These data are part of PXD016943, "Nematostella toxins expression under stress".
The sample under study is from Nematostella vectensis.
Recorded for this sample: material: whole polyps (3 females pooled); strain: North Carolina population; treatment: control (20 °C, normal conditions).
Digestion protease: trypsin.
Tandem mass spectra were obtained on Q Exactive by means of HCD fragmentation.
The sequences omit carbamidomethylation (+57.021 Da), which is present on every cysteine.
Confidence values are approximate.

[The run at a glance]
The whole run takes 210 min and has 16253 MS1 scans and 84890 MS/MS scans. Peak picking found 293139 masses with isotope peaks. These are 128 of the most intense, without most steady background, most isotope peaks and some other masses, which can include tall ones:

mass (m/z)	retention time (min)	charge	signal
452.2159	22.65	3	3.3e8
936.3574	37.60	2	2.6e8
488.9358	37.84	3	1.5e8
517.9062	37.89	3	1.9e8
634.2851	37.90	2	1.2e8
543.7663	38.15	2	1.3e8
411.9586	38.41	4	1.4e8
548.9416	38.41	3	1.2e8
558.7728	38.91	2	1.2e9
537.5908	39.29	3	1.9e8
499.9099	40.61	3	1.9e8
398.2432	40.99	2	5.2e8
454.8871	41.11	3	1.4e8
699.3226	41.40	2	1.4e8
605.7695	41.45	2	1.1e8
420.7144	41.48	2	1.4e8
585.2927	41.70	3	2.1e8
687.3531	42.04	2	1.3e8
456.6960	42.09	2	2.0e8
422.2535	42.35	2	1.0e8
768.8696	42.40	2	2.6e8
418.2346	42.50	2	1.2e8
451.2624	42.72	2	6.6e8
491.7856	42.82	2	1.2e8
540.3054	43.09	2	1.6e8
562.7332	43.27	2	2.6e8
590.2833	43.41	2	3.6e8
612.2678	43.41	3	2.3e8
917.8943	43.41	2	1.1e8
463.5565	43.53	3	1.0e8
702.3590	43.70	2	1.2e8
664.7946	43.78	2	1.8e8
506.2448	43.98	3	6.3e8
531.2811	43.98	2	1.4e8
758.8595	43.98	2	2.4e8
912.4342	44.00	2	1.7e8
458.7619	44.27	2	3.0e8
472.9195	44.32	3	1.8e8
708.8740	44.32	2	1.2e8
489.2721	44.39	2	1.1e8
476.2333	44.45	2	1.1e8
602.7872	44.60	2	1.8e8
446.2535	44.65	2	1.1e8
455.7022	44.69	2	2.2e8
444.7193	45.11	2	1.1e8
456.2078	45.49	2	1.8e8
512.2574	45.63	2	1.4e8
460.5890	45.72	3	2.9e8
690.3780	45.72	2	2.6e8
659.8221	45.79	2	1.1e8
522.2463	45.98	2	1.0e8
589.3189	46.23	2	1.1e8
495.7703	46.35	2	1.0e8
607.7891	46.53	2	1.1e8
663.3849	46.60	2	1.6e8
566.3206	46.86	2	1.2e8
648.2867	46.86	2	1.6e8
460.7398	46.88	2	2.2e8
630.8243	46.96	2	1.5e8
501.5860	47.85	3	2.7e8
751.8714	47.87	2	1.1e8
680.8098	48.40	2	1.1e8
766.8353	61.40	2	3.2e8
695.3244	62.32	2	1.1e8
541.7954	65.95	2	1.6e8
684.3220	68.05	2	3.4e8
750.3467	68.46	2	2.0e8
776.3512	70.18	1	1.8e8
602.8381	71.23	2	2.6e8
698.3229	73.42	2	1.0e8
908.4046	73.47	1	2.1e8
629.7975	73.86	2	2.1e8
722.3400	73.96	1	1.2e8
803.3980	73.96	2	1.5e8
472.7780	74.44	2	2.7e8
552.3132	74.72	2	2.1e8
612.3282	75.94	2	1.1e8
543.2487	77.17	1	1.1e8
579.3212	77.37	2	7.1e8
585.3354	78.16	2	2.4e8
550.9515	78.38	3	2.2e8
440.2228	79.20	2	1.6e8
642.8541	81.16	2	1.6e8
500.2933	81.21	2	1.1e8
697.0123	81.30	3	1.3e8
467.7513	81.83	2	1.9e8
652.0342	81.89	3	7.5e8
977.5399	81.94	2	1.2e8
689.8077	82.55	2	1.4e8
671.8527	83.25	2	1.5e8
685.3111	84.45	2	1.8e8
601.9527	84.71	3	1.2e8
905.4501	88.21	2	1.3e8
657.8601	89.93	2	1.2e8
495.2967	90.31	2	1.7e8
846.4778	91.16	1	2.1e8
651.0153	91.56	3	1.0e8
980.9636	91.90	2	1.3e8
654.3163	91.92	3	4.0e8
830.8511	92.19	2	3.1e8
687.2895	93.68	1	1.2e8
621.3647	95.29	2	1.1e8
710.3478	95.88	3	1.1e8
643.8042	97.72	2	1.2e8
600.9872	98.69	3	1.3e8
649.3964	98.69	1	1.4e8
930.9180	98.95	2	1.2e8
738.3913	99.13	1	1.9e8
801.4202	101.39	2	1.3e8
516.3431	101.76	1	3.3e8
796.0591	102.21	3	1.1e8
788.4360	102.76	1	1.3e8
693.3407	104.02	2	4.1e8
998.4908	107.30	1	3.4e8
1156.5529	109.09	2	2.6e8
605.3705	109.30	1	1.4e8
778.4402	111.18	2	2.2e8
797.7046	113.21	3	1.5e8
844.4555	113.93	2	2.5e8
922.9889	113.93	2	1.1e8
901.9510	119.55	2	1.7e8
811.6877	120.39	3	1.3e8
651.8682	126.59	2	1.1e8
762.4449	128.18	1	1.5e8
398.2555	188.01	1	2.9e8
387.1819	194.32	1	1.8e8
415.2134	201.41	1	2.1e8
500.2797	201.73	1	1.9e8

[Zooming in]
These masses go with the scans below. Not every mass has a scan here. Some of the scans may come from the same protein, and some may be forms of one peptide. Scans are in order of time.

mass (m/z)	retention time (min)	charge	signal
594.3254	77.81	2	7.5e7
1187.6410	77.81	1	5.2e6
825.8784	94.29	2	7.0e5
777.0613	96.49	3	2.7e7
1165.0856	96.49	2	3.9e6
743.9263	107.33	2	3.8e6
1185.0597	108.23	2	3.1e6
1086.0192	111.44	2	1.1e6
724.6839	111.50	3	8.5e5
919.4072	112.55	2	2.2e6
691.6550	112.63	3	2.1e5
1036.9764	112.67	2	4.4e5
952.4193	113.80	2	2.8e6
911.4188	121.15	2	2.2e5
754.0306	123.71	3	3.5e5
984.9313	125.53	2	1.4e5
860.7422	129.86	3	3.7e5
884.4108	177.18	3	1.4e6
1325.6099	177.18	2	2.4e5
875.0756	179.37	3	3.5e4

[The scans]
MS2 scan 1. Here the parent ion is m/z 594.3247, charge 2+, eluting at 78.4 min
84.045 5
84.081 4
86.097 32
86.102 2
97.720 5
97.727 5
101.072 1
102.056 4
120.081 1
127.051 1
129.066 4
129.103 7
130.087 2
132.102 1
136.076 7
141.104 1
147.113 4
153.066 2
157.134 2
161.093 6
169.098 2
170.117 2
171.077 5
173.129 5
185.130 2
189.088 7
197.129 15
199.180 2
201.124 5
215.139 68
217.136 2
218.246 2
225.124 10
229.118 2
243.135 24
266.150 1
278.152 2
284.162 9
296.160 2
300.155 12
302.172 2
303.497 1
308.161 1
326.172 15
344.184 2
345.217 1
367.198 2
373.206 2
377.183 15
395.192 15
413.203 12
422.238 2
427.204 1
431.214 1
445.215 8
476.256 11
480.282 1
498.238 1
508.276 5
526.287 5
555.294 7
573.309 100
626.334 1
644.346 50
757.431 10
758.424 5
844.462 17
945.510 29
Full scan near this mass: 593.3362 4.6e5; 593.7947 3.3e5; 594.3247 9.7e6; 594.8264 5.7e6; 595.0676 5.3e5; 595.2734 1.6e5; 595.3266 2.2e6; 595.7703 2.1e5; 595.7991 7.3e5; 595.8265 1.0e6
Labelled peaks: imm(E-H2O) = 84.05; imm(K-NH3) = 84.08; imm(L/I) = 86.10; a1 = 102.06; y1-H2O = 129.10; y1-NH3 = 130.09; internal AP-CO = 141.10; y1 = 147.11; internal LA-CO = 157.13; internal TS-CO = 161.09; internal AP = 169.10; internal TS-H2O = 171.08; internal SL-CO = 173.13; internal LA = 185.13; internal TS = 189.09; internal SL = 201.12; a2 = 215.14; b2-H2O = 225.12; b2 = 243.14; internal APP = 266.15; y2 = 278.15; internal ITS-H2O = 284.16; internal PPT = 296.16; internal ITS = 302.17; b3-H2O = 326.17; b3 = 344.18; internal APPT = 367.20; internal TSLA = 373.21; b4-H2O = 413.20; internal PPTM = 427.20; b4 = 431.21; y4 = 476.26; b5-H2O = 526.29; y5-H2O = 555.29; y5 = 573.31; y6-H2O = 626.33; y6 = 644.35; y7 = 757.43; y8 = 844.46; y9 = 945.51
Leading candidate: EITSLAPPTMK
Confidence: confident
Close rivals: nothing close
Source protein: a variant or close relative of Actin (NEMVEDRAFT_v1g169611, A7SEB1)

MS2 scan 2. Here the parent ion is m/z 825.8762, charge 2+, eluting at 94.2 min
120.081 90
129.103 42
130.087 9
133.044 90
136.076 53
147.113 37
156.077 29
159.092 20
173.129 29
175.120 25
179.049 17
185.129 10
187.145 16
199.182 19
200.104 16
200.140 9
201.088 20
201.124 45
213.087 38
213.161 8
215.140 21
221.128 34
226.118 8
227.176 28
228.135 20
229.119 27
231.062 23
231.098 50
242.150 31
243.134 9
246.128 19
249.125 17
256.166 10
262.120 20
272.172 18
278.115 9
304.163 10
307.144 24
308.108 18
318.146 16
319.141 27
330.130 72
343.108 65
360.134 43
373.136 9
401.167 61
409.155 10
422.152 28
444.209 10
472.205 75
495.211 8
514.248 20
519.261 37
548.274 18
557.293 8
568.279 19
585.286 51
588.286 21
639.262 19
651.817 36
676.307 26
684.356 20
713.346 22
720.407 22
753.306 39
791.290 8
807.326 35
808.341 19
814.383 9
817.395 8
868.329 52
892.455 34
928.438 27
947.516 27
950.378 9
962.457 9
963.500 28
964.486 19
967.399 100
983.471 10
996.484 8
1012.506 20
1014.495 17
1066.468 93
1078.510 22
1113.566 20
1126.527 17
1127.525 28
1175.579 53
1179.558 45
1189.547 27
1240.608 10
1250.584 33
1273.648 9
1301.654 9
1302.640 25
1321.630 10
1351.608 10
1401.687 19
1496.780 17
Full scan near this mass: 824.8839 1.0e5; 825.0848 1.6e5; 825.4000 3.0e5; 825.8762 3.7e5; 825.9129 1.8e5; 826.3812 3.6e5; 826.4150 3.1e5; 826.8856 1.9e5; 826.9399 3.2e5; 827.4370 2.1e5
Labelled peaks: y1-H2O = 129.10; y1-NH3 = 130.09; imm(C(cam)) = 133.04; y1 = 147.11; b2 = 231.06; internal VAA = 242.15; internal AAL = 256.17; y2 = 307.14; b3 = 330.13; b4 = 401.17; a5 = 444.21; b5 = 472.21; y4 = 495.21; a6 = 557.29; b6 = 585.29; y6 = 639.26; b7 = 684.36; y7 = 753.31; y8 = 868.33; y9-NH3 = 950.38; y9 = 967.40; b10 = 1012.51; y10 = 1066.47; y11 = 1179.56; y12 = 1250.58; y13 = 1321.63
Leading candidate: DDVAALVVDNGSGMCK
Confidence: fairly confident
Close rivals: nothing close
Source protein: Actin (NEMVEDRAFT_v1g169611, A7SEB1)

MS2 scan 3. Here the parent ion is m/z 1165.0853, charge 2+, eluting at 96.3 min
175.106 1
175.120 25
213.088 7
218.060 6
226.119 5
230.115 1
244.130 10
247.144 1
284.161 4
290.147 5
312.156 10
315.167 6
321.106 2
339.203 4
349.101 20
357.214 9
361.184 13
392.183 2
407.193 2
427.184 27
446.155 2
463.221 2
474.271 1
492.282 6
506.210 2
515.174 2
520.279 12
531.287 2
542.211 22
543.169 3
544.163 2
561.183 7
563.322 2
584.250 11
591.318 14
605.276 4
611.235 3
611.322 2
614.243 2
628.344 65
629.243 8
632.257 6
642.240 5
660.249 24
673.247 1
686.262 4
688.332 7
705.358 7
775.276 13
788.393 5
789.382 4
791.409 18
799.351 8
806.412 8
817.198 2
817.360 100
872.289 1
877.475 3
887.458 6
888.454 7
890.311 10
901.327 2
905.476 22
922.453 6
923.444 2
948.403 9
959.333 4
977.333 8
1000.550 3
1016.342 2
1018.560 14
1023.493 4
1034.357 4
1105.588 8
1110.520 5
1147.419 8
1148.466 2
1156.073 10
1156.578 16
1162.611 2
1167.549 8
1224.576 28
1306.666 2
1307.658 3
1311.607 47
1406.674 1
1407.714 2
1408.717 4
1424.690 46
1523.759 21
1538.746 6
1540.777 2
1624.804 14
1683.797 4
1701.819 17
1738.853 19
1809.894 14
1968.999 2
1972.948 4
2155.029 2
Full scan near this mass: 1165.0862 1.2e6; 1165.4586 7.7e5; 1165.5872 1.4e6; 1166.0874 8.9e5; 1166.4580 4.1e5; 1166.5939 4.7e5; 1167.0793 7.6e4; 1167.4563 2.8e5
Labelled peaks: y1 = 175.12; b2-H2O = 226.12; b2 = 244.13; y2 = 290.15; internal NTV = 315.17; b3-H2O = 339.20; b3 = 357.21; y3 = 361.18; internal DLY = 392.18; internal DLYA = 463.22; y4 = 474.27; a4 = 492.28; b4 = 520.28; y5 = 531.29; a5 = 563.32; b5 = 591.32; y6-NH3 = 611.32; y6 = 628.34; b6-NH3 = 688.33; b6 = 705.36; b7-H2O = 788.39; b7-NH3 = 789.38; y7 = 791.41; b7 = 806.41; a8 = 877.48; b8-H2O = 887.46; b8-NH3 = 888.45; b8 = 905.48; y8 = 922.45; b9-H2O = 1000.55; b9 = 1018.56; y9 = 1023.49; b10 = 1105.59; y10 = 1110.52; precursor-H2O²⁺ = 1156.07; precursor-NH3²⁺ = 1156.58; b11 = 1162.61; y11 = 1167.55; y12 = 1224.58; b13 = 1306.67; y13 = 1311.61; y14-H2O = 1406.67; b14 = 1407.71; y14 = 1424.69; y15 = 1523.76; b15 = 1538.75; y16 = 1624.80; b16-H2O = 1683.80; b16 = 1701.82; y17 = 1738.85; y18 = 1809.89; b19 = 1969.00; y19 = 1972.95; b21 = 2155.03
Leading candidate: KDLYANTVLSGGSTMYPGIADR
Confidence: confident
Close rivals: nothing close
Source protein: a variant or close relative of Actin (NEMVEDRAFT_v1g169611, A7SEB1)

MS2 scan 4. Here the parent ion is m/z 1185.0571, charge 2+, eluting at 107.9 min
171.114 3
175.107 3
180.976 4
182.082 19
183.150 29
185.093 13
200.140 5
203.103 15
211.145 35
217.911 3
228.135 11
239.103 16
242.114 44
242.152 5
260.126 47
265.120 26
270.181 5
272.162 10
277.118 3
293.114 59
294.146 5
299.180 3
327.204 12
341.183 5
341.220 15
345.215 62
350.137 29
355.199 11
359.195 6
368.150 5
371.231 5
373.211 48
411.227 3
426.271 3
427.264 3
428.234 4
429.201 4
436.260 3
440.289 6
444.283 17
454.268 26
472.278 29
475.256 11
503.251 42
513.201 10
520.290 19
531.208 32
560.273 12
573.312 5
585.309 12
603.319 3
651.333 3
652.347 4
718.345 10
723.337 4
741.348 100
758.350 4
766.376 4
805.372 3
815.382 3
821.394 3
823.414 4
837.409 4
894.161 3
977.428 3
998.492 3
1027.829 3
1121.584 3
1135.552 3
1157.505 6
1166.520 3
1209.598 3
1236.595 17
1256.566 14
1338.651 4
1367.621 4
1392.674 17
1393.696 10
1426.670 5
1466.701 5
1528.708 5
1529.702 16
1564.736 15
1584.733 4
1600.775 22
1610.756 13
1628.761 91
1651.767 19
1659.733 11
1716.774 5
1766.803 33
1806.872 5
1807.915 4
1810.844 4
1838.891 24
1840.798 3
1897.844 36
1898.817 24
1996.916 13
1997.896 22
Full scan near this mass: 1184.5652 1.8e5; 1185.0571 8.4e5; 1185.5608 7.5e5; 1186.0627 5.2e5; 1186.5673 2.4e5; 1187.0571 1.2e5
Labelled peaks: a2 = 175.11; b2-H2O = 185.09; b2 = 203.10; b3-H2O = 242.11; b3 = 260.13; internal GIV = 270.18; internal TGI = 272.16; a4 = 345.22; internal YEG = 350.14; b4-H2O = 355.20; internal TGIV = 371.23; b4 = 373.21; a5 = 444.28; b5-H2O = 454.27; b5 = 472.28; internal PIYE = 503.25; internal YEGY = 513.20; internal PIYEG = 560.27; b6-H2O = 585.31; b6 = 603.32; b7 = 718.35; internal PIYEGY = 723.34; b8 = 805.37; b10 = 977.43; y11 = 1236.60; y13 = 1392.67; y15 = 1564.74; y16 = 1651.77; y17 = 1766.80; y18 = 1897.84; y19 = 1996.92
Leading candidate: TTGIVMDSGDGVSHTVPIYEGYA
Confidence: fairly confident
Close rivals: nothing close
Source protein: a variant or close relative of Actin (NEMVEDRAFT_v1g169611, A7SEB1)

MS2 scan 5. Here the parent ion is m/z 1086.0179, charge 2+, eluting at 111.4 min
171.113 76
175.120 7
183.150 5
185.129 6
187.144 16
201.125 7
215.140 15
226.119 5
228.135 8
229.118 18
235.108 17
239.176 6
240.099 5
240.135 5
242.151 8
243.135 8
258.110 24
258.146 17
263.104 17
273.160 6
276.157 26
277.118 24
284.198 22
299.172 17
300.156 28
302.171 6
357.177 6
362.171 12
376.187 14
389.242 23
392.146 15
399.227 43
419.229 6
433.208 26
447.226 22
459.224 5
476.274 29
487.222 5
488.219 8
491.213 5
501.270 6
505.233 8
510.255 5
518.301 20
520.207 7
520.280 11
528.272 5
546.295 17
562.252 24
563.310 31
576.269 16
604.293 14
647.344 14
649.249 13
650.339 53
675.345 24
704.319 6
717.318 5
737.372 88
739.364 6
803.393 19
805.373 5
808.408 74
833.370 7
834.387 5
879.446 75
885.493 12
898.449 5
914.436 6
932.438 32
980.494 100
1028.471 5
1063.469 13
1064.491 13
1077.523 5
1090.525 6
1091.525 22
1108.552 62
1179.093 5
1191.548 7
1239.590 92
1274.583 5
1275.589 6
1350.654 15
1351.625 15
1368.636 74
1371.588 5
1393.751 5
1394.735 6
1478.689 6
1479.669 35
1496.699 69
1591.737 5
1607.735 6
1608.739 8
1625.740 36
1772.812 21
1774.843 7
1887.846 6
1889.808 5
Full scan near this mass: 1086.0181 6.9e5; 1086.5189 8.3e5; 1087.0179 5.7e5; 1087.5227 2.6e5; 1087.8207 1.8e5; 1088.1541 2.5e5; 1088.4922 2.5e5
Labelled peaks: b2 = 171.11; internal AL = 185.13; internal SI = 201.13; internal IE-CO = 215.14; internal LD = 229.12; internal DF-CO = 235.11; internal EQ-H2O = 240.10; internal IE = 243.14; internal EQ = 258.11; y2-H2O = 258.15; internal DF = 263.10; y2 = 276.16; internal FE = 277.12; b3 = 284.20; internal ALD = 300.16; internal LDF = 376.19; y3 = 389.24; internal DFE = 392.15; b4 = 399.23; internal ALDF = 447.23; y4 = 476.27; internal LDFE = 505.23; a5 = 518.30; internal DFEQ = 520.21; b5 = 546.30; y5 = 563.31; a6 = 647.34; y6 = 650.34; b6 = 675.35; y7 = 737.37; b7 = 803.39; y8 = 808.41; y9 = 879.45; b8-H2O = 914.44; b8 = 932.44; y10 = 980.49; b9 = 1063.47; y11-NH3 = 1091.53; y11 = 1108.55; b10 = 1191.55; y12 = 1239.59; b11-H2O = 1274.58; b11-H2O+i = 1275.59; y13-NH3 = 1351.63; y13 = 1368.64; y14-H2O = 1478.69; y14-NH3 = 1479.67; y14 = 1496.70; y15-H2O = 1607.74; b15 = 1608.74; y15 = 1625.74; y16 = 1772.81; y17 = 1887.85
Leading candidate: VALDFEQEMQTAASSSSIEK
Confidence: tentative
Close rivals: VALDFEQEMQTAASSSSLEK (tentative)
The sequence fits with Ile and with Leu.
Source protein: a variant or close relative of Actin (NEMVEDRAFT_v1g169611, A7SEB1)

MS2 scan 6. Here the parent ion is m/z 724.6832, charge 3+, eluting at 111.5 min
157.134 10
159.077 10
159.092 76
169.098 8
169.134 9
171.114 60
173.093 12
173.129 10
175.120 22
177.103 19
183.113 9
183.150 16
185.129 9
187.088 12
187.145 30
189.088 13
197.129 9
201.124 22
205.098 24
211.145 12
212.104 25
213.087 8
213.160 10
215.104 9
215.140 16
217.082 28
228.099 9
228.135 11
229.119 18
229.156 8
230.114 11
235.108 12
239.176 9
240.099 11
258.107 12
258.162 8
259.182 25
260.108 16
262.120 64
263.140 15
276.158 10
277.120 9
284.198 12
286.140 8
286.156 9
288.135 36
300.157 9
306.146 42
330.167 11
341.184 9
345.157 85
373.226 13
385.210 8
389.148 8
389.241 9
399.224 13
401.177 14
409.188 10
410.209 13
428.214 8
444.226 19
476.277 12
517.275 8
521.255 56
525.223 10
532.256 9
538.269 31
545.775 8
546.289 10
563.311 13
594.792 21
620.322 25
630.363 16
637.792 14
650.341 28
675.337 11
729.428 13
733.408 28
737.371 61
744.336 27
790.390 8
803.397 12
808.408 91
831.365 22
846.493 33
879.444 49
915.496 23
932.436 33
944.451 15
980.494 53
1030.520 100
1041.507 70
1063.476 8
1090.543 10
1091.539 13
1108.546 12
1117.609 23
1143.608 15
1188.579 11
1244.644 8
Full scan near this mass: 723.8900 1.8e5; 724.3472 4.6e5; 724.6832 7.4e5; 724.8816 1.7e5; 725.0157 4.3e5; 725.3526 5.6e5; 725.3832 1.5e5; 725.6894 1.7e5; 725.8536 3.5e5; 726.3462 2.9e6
Labelled peaks: b2 = 171.11; internal AAS-H2O = 212.10; internal AAS = 230.11; y2 = 276.16; b3 = 284.20; internal ALD = 300.16; internal SLE = 330.17; internal QEM = 389.15; y3 = 389.24; b4 = 399.22; y4 = 476.28; b5 = 546.29; y5 = 563.31; y6 = 650.34; b6 = 675.34; y7 = 737.37; y8-H2O = 790.39; b7 = 803.40; y8 = 808.41; y9 = 879.44; b8 = 932.44; y10 = 980.49; b9 = 1063.48; y11-H2O = 1091.54
Leading candidate: VALDFEQEMETAASSSSLEK
Confidence: fairly confident
Close rivals: nothing close
Source protein: a variant or close relative of Actin (NEMVEDRAFT_v1g169611, A7SEB1)

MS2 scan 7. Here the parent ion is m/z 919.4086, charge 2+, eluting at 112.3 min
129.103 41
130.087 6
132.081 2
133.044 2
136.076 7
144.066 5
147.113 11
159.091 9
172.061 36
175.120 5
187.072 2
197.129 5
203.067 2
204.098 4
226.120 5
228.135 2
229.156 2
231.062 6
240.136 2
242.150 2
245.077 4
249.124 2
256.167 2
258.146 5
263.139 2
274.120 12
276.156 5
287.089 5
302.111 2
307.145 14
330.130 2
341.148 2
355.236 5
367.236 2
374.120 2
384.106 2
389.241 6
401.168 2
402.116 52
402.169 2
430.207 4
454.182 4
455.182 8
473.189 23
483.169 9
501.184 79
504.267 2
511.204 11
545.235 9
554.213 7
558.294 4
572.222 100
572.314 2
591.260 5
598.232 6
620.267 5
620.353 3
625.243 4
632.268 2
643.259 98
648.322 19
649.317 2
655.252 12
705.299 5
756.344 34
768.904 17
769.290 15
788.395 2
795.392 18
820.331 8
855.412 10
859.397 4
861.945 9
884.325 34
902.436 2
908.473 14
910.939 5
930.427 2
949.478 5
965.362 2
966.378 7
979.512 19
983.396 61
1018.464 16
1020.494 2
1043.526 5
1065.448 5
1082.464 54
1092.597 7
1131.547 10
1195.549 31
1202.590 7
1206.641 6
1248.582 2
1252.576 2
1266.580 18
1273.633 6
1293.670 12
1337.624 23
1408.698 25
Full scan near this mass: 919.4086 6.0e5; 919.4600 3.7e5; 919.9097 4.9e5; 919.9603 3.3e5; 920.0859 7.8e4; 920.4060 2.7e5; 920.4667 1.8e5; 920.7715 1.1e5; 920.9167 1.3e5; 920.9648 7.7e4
Labelled peaks: y1-H2O = 129.10; y1-NH3 = 130.09; imm(C(cam)) = 133.04; a1 = 144.07; y1 = 147.11; b1 = 172.06; internal DD-CO = 203.07; internal DD = 231.06; internal VAA = 242.15; internal AAL = 256.17; b2 = 287.09; y2 = 307.15; internal DDV = 330.13; internal VAAL = 355.24; a3 = 374.12; b3-H2O = 384.11; internal DDVA = 401.17; b3 = 402.12; y3 = 454.18; a4 = 473.19; b4-H2O = 483.17; b4 = 501.18; y4 = 511.20; b5-H2O = 554.21; b5 = 572.22; y6-CH4SO = 591.26; y5 = 598.23; b6-H2O = 625.24; b6 = 643.26; y6 = 655.25; y7-CH4SO = 705.30; b7 = 756.34; y8-CH4SO = 820.33; b8 = 855.41; y8 = 884.33; y9-NH3 = 966.38; y9 = 983.40; y10-CH4SO = 1018.46; y10 = 1082.46; y11-CH4SO = 1131.55; y11 = 1195.55; y12-CH4SO = 1202.59; y12-H2O = 1248.58; y12 = 1266.58; y13-CH4SO = 1273.63; y13 = 1337.62
Leading candidate: (+42.01)-EDDVAALVVDNGSGM(+15.99)CK
Confidence: confident
Close rivals: nothing close
Source protein: Actin (NEMVEDRAFT_v1g169611, A7SEB1)

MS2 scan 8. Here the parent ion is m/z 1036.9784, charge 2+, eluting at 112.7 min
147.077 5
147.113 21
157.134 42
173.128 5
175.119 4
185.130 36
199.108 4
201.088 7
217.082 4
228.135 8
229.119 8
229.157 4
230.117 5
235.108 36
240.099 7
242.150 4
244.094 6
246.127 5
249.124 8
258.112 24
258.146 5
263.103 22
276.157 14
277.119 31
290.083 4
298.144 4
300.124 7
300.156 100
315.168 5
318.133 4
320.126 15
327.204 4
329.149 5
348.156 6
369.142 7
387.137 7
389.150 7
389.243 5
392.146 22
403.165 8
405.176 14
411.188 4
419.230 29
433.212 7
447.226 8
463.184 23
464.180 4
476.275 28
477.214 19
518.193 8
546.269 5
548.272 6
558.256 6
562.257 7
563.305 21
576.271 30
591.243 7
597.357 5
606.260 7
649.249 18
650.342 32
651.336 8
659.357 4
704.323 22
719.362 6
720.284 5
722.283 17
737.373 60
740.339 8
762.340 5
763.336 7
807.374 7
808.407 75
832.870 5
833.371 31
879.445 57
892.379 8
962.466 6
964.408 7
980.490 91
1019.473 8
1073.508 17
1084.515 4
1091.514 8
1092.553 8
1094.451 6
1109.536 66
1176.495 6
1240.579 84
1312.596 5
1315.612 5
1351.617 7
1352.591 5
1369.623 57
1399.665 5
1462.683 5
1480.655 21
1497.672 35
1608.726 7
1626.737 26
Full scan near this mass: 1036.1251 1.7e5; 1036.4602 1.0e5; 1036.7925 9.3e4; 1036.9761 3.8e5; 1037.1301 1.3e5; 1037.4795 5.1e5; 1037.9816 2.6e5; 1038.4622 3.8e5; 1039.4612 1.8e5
Against scan 6, the neutral mass is about 99.09 Da lighter. Recurring here: scan 6's y3, y4, y5, y6, y7, y8, y9 and y10. Shifted by that mass: scan 6's b7 to 704.32 (b6 here), b8 to 833.37 (b7 here), b9 to 964.41 (b8 here).
Labelled peaks: y1 = 147.11; a2 = 157.13; b2 = 185.13; internal LD = 229.12; internal AAS = 230.12; internal DF-CO = 235.11; internal EQ-H2O = 240.10; internal FE-CO = 249.12; internal EQ = 258.11; y2-H2O = 258.15; internal DF = 263.10; y2 = 276.16; internal FE = 277.12; b3 = 300.16; internal QEM = 389.15; y3 = 389.24; internal DFE = 392.15; internal FEQ = 405.18; a4 = 419.23; b4 = 447.23; y4 = 476.28; internal EQEM = 518.19; a5 = 548.27; b5-H2O = 558.26; y5 = 563.31; b5 = 576.27; y6 = 650.34; b6 = 704.32; y7-H2O = 719.36; y7 = 737.37; y14-H2O²⁺ = 740.34; y8 = 808.41; b7 = 833.37; y9 = 879.45; b8 = 964.41; y10 = 980.49; y11-H2O = 1091.51; y11 = 1109.54; b10-H2O = 1176.50; y12 = 1240.58; y13-H2O = 1351.62; y13-NH3 = 1352.59; y13 = 1369.62; y14-NH3 = 1480.66; y14 = 1497.67; y15-H2O = 1608.73; y15 = 1626.74
Leading candidate: ALDFEQEMETAASSSSLEK
Confidence: confident
Close rivals: nothing close
Source protein: a variant or close relative of Actin (NEMVEDRAFT_v1g169611, A7SEB1)

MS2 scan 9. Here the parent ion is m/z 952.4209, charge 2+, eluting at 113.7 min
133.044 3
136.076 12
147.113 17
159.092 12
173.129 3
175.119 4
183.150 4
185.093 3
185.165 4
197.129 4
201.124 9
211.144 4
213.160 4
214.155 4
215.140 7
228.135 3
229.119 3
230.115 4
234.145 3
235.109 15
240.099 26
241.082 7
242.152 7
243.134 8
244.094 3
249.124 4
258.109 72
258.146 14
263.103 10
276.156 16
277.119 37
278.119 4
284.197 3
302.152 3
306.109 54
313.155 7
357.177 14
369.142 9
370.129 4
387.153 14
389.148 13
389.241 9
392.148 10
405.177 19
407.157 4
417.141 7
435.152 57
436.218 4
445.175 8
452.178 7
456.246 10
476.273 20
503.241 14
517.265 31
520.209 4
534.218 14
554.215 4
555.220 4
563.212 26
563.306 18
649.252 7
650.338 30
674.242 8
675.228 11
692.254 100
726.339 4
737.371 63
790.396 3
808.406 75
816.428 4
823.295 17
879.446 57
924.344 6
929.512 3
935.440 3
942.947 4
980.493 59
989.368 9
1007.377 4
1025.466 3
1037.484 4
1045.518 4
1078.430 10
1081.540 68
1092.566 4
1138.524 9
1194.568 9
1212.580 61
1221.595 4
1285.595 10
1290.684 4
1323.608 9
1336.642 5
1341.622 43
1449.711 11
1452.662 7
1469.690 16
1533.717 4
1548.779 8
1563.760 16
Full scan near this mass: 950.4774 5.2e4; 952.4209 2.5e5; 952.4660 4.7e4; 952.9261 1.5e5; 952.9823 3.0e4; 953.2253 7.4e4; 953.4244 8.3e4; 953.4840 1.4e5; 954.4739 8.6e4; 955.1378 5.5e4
Labelled peaks: y1 = 147.11; internal AAS = 230.12; a2 = 235.11; y2-H2O = 258.15; b2 = 263.10; y2 = 276.16; internal EQE-H2O = 369.14; internal EQE = 387.15; y3 = 389.24; b3 = 392.15; internal FEQ = 405.18; y4 = 476.27; b4 = 520.21; internal FEQE = 534.22; y5 = 563.31; b5 = 649.25; y6 = 650.34; y7 = 737.37; y8-H2O = 790.40; y8 = 808.41; y9 = 879.45; b7 = 924.34; y10 = 980.49; b8-H2O = 1007.38
Leading candidate: DFEQEM(+15.99)QTAASSSSIEK
Confidence: tentative
Close rivals: DFEQEM(+15.99)QTAASSSSLEK (tentative)
The sequence fits with Ile and with Leu.
Source protein: a variant or close relative of Actin (NEMVEDRAFT_v1g169611, A7SEB1)

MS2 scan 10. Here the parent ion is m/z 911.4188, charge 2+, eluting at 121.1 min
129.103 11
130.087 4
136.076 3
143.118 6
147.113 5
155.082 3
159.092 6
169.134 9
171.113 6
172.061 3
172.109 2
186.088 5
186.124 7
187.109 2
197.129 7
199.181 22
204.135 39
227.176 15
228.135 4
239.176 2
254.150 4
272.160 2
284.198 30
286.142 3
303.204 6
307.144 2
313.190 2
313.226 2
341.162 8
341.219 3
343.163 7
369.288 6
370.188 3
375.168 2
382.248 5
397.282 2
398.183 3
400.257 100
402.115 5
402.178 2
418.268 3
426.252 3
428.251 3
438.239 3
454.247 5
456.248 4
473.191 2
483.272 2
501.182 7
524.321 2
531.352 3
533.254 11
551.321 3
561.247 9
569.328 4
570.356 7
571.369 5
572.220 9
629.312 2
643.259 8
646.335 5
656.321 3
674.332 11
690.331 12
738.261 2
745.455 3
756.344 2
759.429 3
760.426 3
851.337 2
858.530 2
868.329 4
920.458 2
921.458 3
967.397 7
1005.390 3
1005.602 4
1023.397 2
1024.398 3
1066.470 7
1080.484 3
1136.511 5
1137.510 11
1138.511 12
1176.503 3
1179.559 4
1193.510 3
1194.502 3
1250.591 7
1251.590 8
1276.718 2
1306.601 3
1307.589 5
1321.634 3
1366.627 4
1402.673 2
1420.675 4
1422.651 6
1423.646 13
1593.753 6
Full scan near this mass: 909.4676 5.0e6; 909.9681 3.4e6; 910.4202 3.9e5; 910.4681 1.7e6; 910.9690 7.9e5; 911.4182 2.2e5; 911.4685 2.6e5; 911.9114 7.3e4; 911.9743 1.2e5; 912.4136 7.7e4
Compared with scan 7, this peptide measures about 15.98 Da lighter. Recurring here: that scan's b1, b3, b4, b5, b6, b7, y1 and y2. Shifted by that mass: scan 7's y8 to 868.33, y9 to 967.40, y10 to 1066.47, y11 to 1179.56, y12 to 1250.59.
Labelled peaks: y1-H2O = 129.10; y1-NH3 = 130.09; y1 = 147.11; b1 = 172.06; y2 = 307.14; b3 = 402.12; a4 = 473.19; b4 = 501.18; b5 = 572.22; b6 = 643.26; b7 = 756.34; y8 = 868.33; y9 = 967.40; y10 = 1066.47; y11 = 1179.56; y12 = 1250.59; y12+i = 1251.59; y13 = 1321.63; b14-H2O = 1366.63; y14-H2O = 1402.67
Leading candidate: (+42.01)-EDDVAALVVDNGSGMCK
Confidence: fairly confident
Close rivals: nothing close
Source protein: Actin (NEMVEDRAFT_v1g169611, A7SEB1)

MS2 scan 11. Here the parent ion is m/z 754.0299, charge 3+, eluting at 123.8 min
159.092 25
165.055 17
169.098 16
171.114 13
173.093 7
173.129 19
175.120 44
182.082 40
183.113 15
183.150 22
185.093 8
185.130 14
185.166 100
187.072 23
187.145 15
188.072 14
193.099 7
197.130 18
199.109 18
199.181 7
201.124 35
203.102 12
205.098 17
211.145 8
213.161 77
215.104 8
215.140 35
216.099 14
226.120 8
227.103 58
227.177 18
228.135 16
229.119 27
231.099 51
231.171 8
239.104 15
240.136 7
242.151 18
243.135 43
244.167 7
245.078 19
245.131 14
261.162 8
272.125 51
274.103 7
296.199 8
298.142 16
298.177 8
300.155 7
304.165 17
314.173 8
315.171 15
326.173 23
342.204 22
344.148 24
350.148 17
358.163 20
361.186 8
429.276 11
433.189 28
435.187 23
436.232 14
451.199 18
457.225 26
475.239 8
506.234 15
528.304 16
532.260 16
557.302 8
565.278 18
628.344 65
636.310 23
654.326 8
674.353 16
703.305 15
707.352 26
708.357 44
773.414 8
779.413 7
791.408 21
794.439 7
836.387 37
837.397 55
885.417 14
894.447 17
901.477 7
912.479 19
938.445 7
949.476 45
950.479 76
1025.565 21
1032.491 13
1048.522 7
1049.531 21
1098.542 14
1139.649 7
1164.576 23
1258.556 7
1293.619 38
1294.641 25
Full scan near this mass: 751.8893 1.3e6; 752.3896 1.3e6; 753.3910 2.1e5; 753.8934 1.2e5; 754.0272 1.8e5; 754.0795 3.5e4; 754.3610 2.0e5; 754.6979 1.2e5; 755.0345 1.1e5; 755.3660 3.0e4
Labelled peaks: y1 = 175.12; b2 = 272.13; y3 = 361.19; b3 = 435.19; y6 = 628.34; b6-H2O = 703.31; y7 = 791.41; y8 = 938.45
Leading candidate: (+43.01)-DLYANTVLSGGSTM(+15.99)YPGIADR
Confidence: tentative
Close rivals: nothing close
Source protein: a variant or close relative of Actin (NEMVEDRAFT_v1g169611, A7SEB1), if the peptide is right

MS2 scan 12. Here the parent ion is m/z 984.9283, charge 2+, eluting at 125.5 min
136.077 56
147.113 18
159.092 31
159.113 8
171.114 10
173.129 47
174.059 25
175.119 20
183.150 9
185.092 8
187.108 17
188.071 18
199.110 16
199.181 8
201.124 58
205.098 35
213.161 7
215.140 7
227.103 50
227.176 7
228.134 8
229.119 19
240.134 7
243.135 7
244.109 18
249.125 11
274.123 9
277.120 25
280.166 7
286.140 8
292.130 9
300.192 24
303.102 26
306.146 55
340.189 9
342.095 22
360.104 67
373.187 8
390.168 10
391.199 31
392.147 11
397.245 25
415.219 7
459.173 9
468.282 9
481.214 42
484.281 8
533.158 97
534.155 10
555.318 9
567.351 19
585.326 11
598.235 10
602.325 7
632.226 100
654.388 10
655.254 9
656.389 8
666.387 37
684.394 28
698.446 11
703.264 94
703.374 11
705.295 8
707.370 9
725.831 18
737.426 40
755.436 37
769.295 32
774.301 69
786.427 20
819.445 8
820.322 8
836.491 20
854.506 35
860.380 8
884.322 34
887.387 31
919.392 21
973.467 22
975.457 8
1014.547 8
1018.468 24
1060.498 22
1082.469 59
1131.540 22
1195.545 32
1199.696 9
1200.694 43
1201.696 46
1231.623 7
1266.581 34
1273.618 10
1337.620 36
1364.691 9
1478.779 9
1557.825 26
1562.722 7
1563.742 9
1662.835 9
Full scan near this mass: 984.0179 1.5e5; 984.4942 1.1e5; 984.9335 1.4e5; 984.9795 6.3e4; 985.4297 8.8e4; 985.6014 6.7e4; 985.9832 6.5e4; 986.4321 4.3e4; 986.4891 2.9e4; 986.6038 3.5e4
Compared with scan 7, the neutral mass is about 131.04 Da heavier. Recurring here: scan 7's y1, y5, y6, y8, y10, y11, y12 and y13. Shifted by that mass: scan 7's b1 to 303.10 (b2 here), b3 to 533.16 (b4 here), b4 to 632.23 (b5 here), b5 to 703.26 (b6 here), b6 to 774.30 (b7 here).
Labelled peaks: y1 = 147.11; b1 = 174.06; internal DVA = 286.14; b2 = 303.10; internal EDD-H2O = 342.10; internal EDD = 360.10; internal EDDV = 459.17; b4 = 533.16; y5 = 598.24; b5 = 632.23; y6 = 655.25; b6 = 703.26; y7 = 769.30; b7 = 774.30; y8 = 884.32; b8 = 887.39; y9-CH4SO = 919.39; y10-CH4SO = 1018.47; y10 = 1082.47; y11 = 1195.55; y12 = 1266.58; y13-CH4SO = 1273.62; y13 = 1337.62
Leading candidate: (+42.01)-MEDDVAALVVDNGSGM(+15.99)CK
Confidence: confident
Close rivals: nothing close
Source protein: Actin (NEMVEDRAFT_v1g169611, A7SEB1)

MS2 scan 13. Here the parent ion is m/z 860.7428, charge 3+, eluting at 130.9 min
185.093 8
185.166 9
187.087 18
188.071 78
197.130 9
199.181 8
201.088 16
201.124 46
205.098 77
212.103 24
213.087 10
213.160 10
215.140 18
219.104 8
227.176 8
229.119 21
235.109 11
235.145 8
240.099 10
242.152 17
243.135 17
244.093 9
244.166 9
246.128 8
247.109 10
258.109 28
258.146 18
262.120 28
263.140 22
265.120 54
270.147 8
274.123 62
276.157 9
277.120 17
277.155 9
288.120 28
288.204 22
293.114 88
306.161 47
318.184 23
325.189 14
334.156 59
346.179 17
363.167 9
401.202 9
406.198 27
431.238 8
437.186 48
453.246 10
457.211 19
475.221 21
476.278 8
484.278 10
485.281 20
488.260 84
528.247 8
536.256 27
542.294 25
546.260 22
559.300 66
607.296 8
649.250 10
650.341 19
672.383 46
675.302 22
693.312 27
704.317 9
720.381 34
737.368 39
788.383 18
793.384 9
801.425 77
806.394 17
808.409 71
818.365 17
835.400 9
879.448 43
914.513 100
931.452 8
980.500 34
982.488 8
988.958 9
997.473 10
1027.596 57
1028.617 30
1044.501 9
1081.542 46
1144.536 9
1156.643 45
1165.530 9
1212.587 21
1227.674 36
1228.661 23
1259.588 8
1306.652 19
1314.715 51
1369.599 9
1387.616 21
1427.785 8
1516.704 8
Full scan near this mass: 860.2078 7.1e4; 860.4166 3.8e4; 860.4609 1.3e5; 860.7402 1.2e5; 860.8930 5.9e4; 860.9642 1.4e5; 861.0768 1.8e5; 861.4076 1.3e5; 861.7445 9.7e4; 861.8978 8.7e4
Labelled peaks: a2 = 246.13; y2-H2O = 258.15; b2 = 274.12; y2 = 276.16; b3 = 437.19; y4 = 476.28; b4 = 536.26; b5 = 607.30; y6 = 650.34; b6 = 720.38; y7 = 737.37; y8 = 808.41; b7 = 835.40; y9 = 879.45; y10 = 980.50; b8 = 982.49; y11 = 1081.54; y12 = 1212.59
Leading candidate: LCYVALDFEQEMTTAASSSSLEK
Confidence: confident
Close rivals: nothing close
Source protein: a variant or close relative of Actin (NEMVEDRAFT_v1g169611, A7SEB1)

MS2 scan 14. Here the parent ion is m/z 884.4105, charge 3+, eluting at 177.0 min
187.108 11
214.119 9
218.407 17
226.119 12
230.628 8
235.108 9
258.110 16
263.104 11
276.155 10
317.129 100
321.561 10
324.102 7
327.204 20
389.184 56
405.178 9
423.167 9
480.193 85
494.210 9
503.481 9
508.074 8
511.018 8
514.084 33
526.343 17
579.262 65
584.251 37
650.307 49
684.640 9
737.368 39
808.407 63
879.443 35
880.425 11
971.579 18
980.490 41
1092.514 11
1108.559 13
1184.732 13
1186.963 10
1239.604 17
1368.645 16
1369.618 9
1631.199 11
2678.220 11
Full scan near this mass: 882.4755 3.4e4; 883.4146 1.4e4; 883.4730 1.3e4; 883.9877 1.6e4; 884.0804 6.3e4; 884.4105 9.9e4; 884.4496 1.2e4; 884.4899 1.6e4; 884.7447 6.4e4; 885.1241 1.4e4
Labelled peaks: internal DF-CO = 235.11; internal EQ = 258.11; internal DF = 263.10; y2 = 276.16; b2 = 317.13; internal CY = 324.10; internal FEQ = 405.18; b3 = 480.19; internal CYVA = 494.21; b4 = 579.26; y7 = 737.37; y8 = 808.41; y9 = 879.44; y10 = 980.49; y11-NH3 = 1092.51; y13 = 1369.62
Leading candidate: (+43.01)-LCYVALDFEQEMETAASSSSLEK
Confidence: tentative
Close rivals: nothing close
Source protein: a variant or close relative of Actin (NEMVEDRAFT_v1g169611, A7SEB1), if the peptide is right

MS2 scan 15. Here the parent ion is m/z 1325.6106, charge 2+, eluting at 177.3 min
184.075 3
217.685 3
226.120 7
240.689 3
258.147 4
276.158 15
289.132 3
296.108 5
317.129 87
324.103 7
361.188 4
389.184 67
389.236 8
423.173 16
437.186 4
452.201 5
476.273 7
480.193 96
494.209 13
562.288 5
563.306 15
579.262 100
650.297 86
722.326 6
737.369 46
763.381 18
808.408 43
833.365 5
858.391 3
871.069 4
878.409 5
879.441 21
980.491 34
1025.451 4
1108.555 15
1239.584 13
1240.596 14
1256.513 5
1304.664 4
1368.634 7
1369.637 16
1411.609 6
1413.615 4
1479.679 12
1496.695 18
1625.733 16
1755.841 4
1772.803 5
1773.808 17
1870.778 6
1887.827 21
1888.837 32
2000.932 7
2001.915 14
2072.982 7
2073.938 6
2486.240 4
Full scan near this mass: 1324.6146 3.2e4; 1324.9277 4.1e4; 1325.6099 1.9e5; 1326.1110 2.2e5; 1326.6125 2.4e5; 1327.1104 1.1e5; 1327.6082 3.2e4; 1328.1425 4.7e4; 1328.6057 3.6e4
Labelled peaks: y2-H2O = 258.15; y2 = 276.16; a2 = 289.13; internal CY-CO = 296.11; b2 = 317.13; internal CY = 324.10; y3 = 389.24; internal CYV = 423.17; a3 = 452.20; y4 = 476.27; b3 = 480.19; internal CYVA = 494.21; y5 = 563.31; b4 = 579.26; b5 = 650.30; y7 = 737.37; b6 = 763.38; y8 = 808.41; b7 = 878.41; y9 = 879.44; y10 = 980.49; y11 = 1108.56; y12 = 1239.58; y12+i = 1240.60; y13 = 1368.63; b11 = 1411.61; y14-NH3 = 1479.68; y14 = 1496.70; y15 = 1625.73; y16 = 1772.80; y17-NH3 = 1870.78; y17 = 1887.83; y17+i = 1888.84; y18 = 2000.93
Leading candidate: (+43.01)-LCYVALDFEQEMQTAASSSSIEK
Confidence: tentative
Close rivals: (+43.01)-LCYVALDFEQEMQTAASSSSLEK (tentative)
The sequence fits with Ile and with Leu.
Source protein: a variant or close relative of Actin (NEMVEDRAFT_v1g169611, A7SEB1)

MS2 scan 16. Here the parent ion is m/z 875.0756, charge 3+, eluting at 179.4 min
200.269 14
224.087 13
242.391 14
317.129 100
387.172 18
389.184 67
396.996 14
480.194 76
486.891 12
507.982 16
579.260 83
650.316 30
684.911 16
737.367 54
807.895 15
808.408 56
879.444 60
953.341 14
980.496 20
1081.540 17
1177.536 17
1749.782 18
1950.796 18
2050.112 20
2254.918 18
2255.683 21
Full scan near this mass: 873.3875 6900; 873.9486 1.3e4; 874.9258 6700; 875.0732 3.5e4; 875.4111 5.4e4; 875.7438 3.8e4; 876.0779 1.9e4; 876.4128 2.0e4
Labelled peaks: b2 = 317.13; b3 = 480.19; b4 = 579.26; y7 = 737.37; y8 = 808.41; y9 = 879.44; y10 = 980.50; y11 = 1081.54
Leading candidate: (+43.01)-LCYVALDFEQEMTTAASSSSLEK
Confidence: tentative
Close rivals: nothing close
Source protein: a variant or close relative of Actin (NEMVEDRAFT_v1g169611, A7SEB1), if the peptide is right

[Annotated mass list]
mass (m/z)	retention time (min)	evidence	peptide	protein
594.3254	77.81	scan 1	EITSLAPPTMK	a variant or close relative of Actin (A7SEB1)
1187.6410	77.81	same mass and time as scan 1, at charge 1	EITSLAPPTMK	a variant or close relative of Actin (A7SEB1)
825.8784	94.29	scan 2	DDVAALVVDNGSGMCK	Actin (A7SEB1)
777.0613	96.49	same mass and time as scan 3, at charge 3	KDLYANTVLSGGSTMYPGIADR	a variant or close relative of Actin (A7SEB1)
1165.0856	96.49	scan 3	KDLYANTVLSGGSTMYPGIADR	a variant or close relative of Actin (A7SEB1)
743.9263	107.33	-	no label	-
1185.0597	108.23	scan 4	TTGIVMDSGDGVSHTVPIYEGYA	a variant or close relative of Actin (A7SEB1)
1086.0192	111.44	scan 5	VALDFEQEMQTAASSSSIEK (I or L uncertain)	a variant or close relative of Actin (A7SEB1)
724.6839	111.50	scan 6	VALDFEQEMETAASSSSLEK	a variant or close relative of Actin (A7SEB1)
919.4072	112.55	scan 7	(+42.01)-EDDVAALVVDNGSGM(+15.99)CK	Actin (A7SEB1)
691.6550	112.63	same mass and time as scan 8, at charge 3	ALDFEQEMETAASSSSLEK	a variant or close relative of Actin (A7SEB1)
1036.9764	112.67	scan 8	ALDFEQEMETAASSSSLEK	a variant or close relative of Actin (A7SEB1)
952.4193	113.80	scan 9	DFEQEM(+15.99)QTAASSSSIEK (I or L uncertain)	a variant or close relative of Actin (A7SEB1)
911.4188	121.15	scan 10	(+42.01)-EDDVAALVVDNGSGMCK	Actin (A7SEB1)
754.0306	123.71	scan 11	(+43.01)-DLYANTVLSGGSTM(+15.99)YPGIADR (only a guess)	a variant or close relative of Actin (A7SEB1), if the peptide is right
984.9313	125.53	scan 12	(+42.01)-MEDDVAALVVDNGSGM(+15.99)CK	Actin (A7SEB1)
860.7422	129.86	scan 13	LCYVALDFEQEMTTAASSSSLEK	a variant or close relative of Actin (A7SEB1)
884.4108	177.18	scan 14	(+43.01)-LCYVALDFEQEMETAASSSSLEK (only a guess)	a variant or close relative of Actin (A7SEB1), if the peptide is right
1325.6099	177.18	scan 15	(+43.01)-LCYVALDFEQEMQTAASSSSIEK (I or L uncertain)	a variant or close relative of Actin (A7SEB1)
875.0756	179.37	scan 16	(+43.01)-LCYVALDFEQEMTTAASSSSLEK (only a guess)	a variant or close relative of Actin (A7SEB1), if the peptide is right

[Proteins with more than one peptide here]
- Scans 1, 2, 3, 4, 5, 6, 7, 8, 9, 10, 12, 13 and 15: 12 peptides of Actin (NEMVEDRAFT_v1g169611, A7SEB1) or of its close relatives. Scans 11, 14 and 16 may belong here too.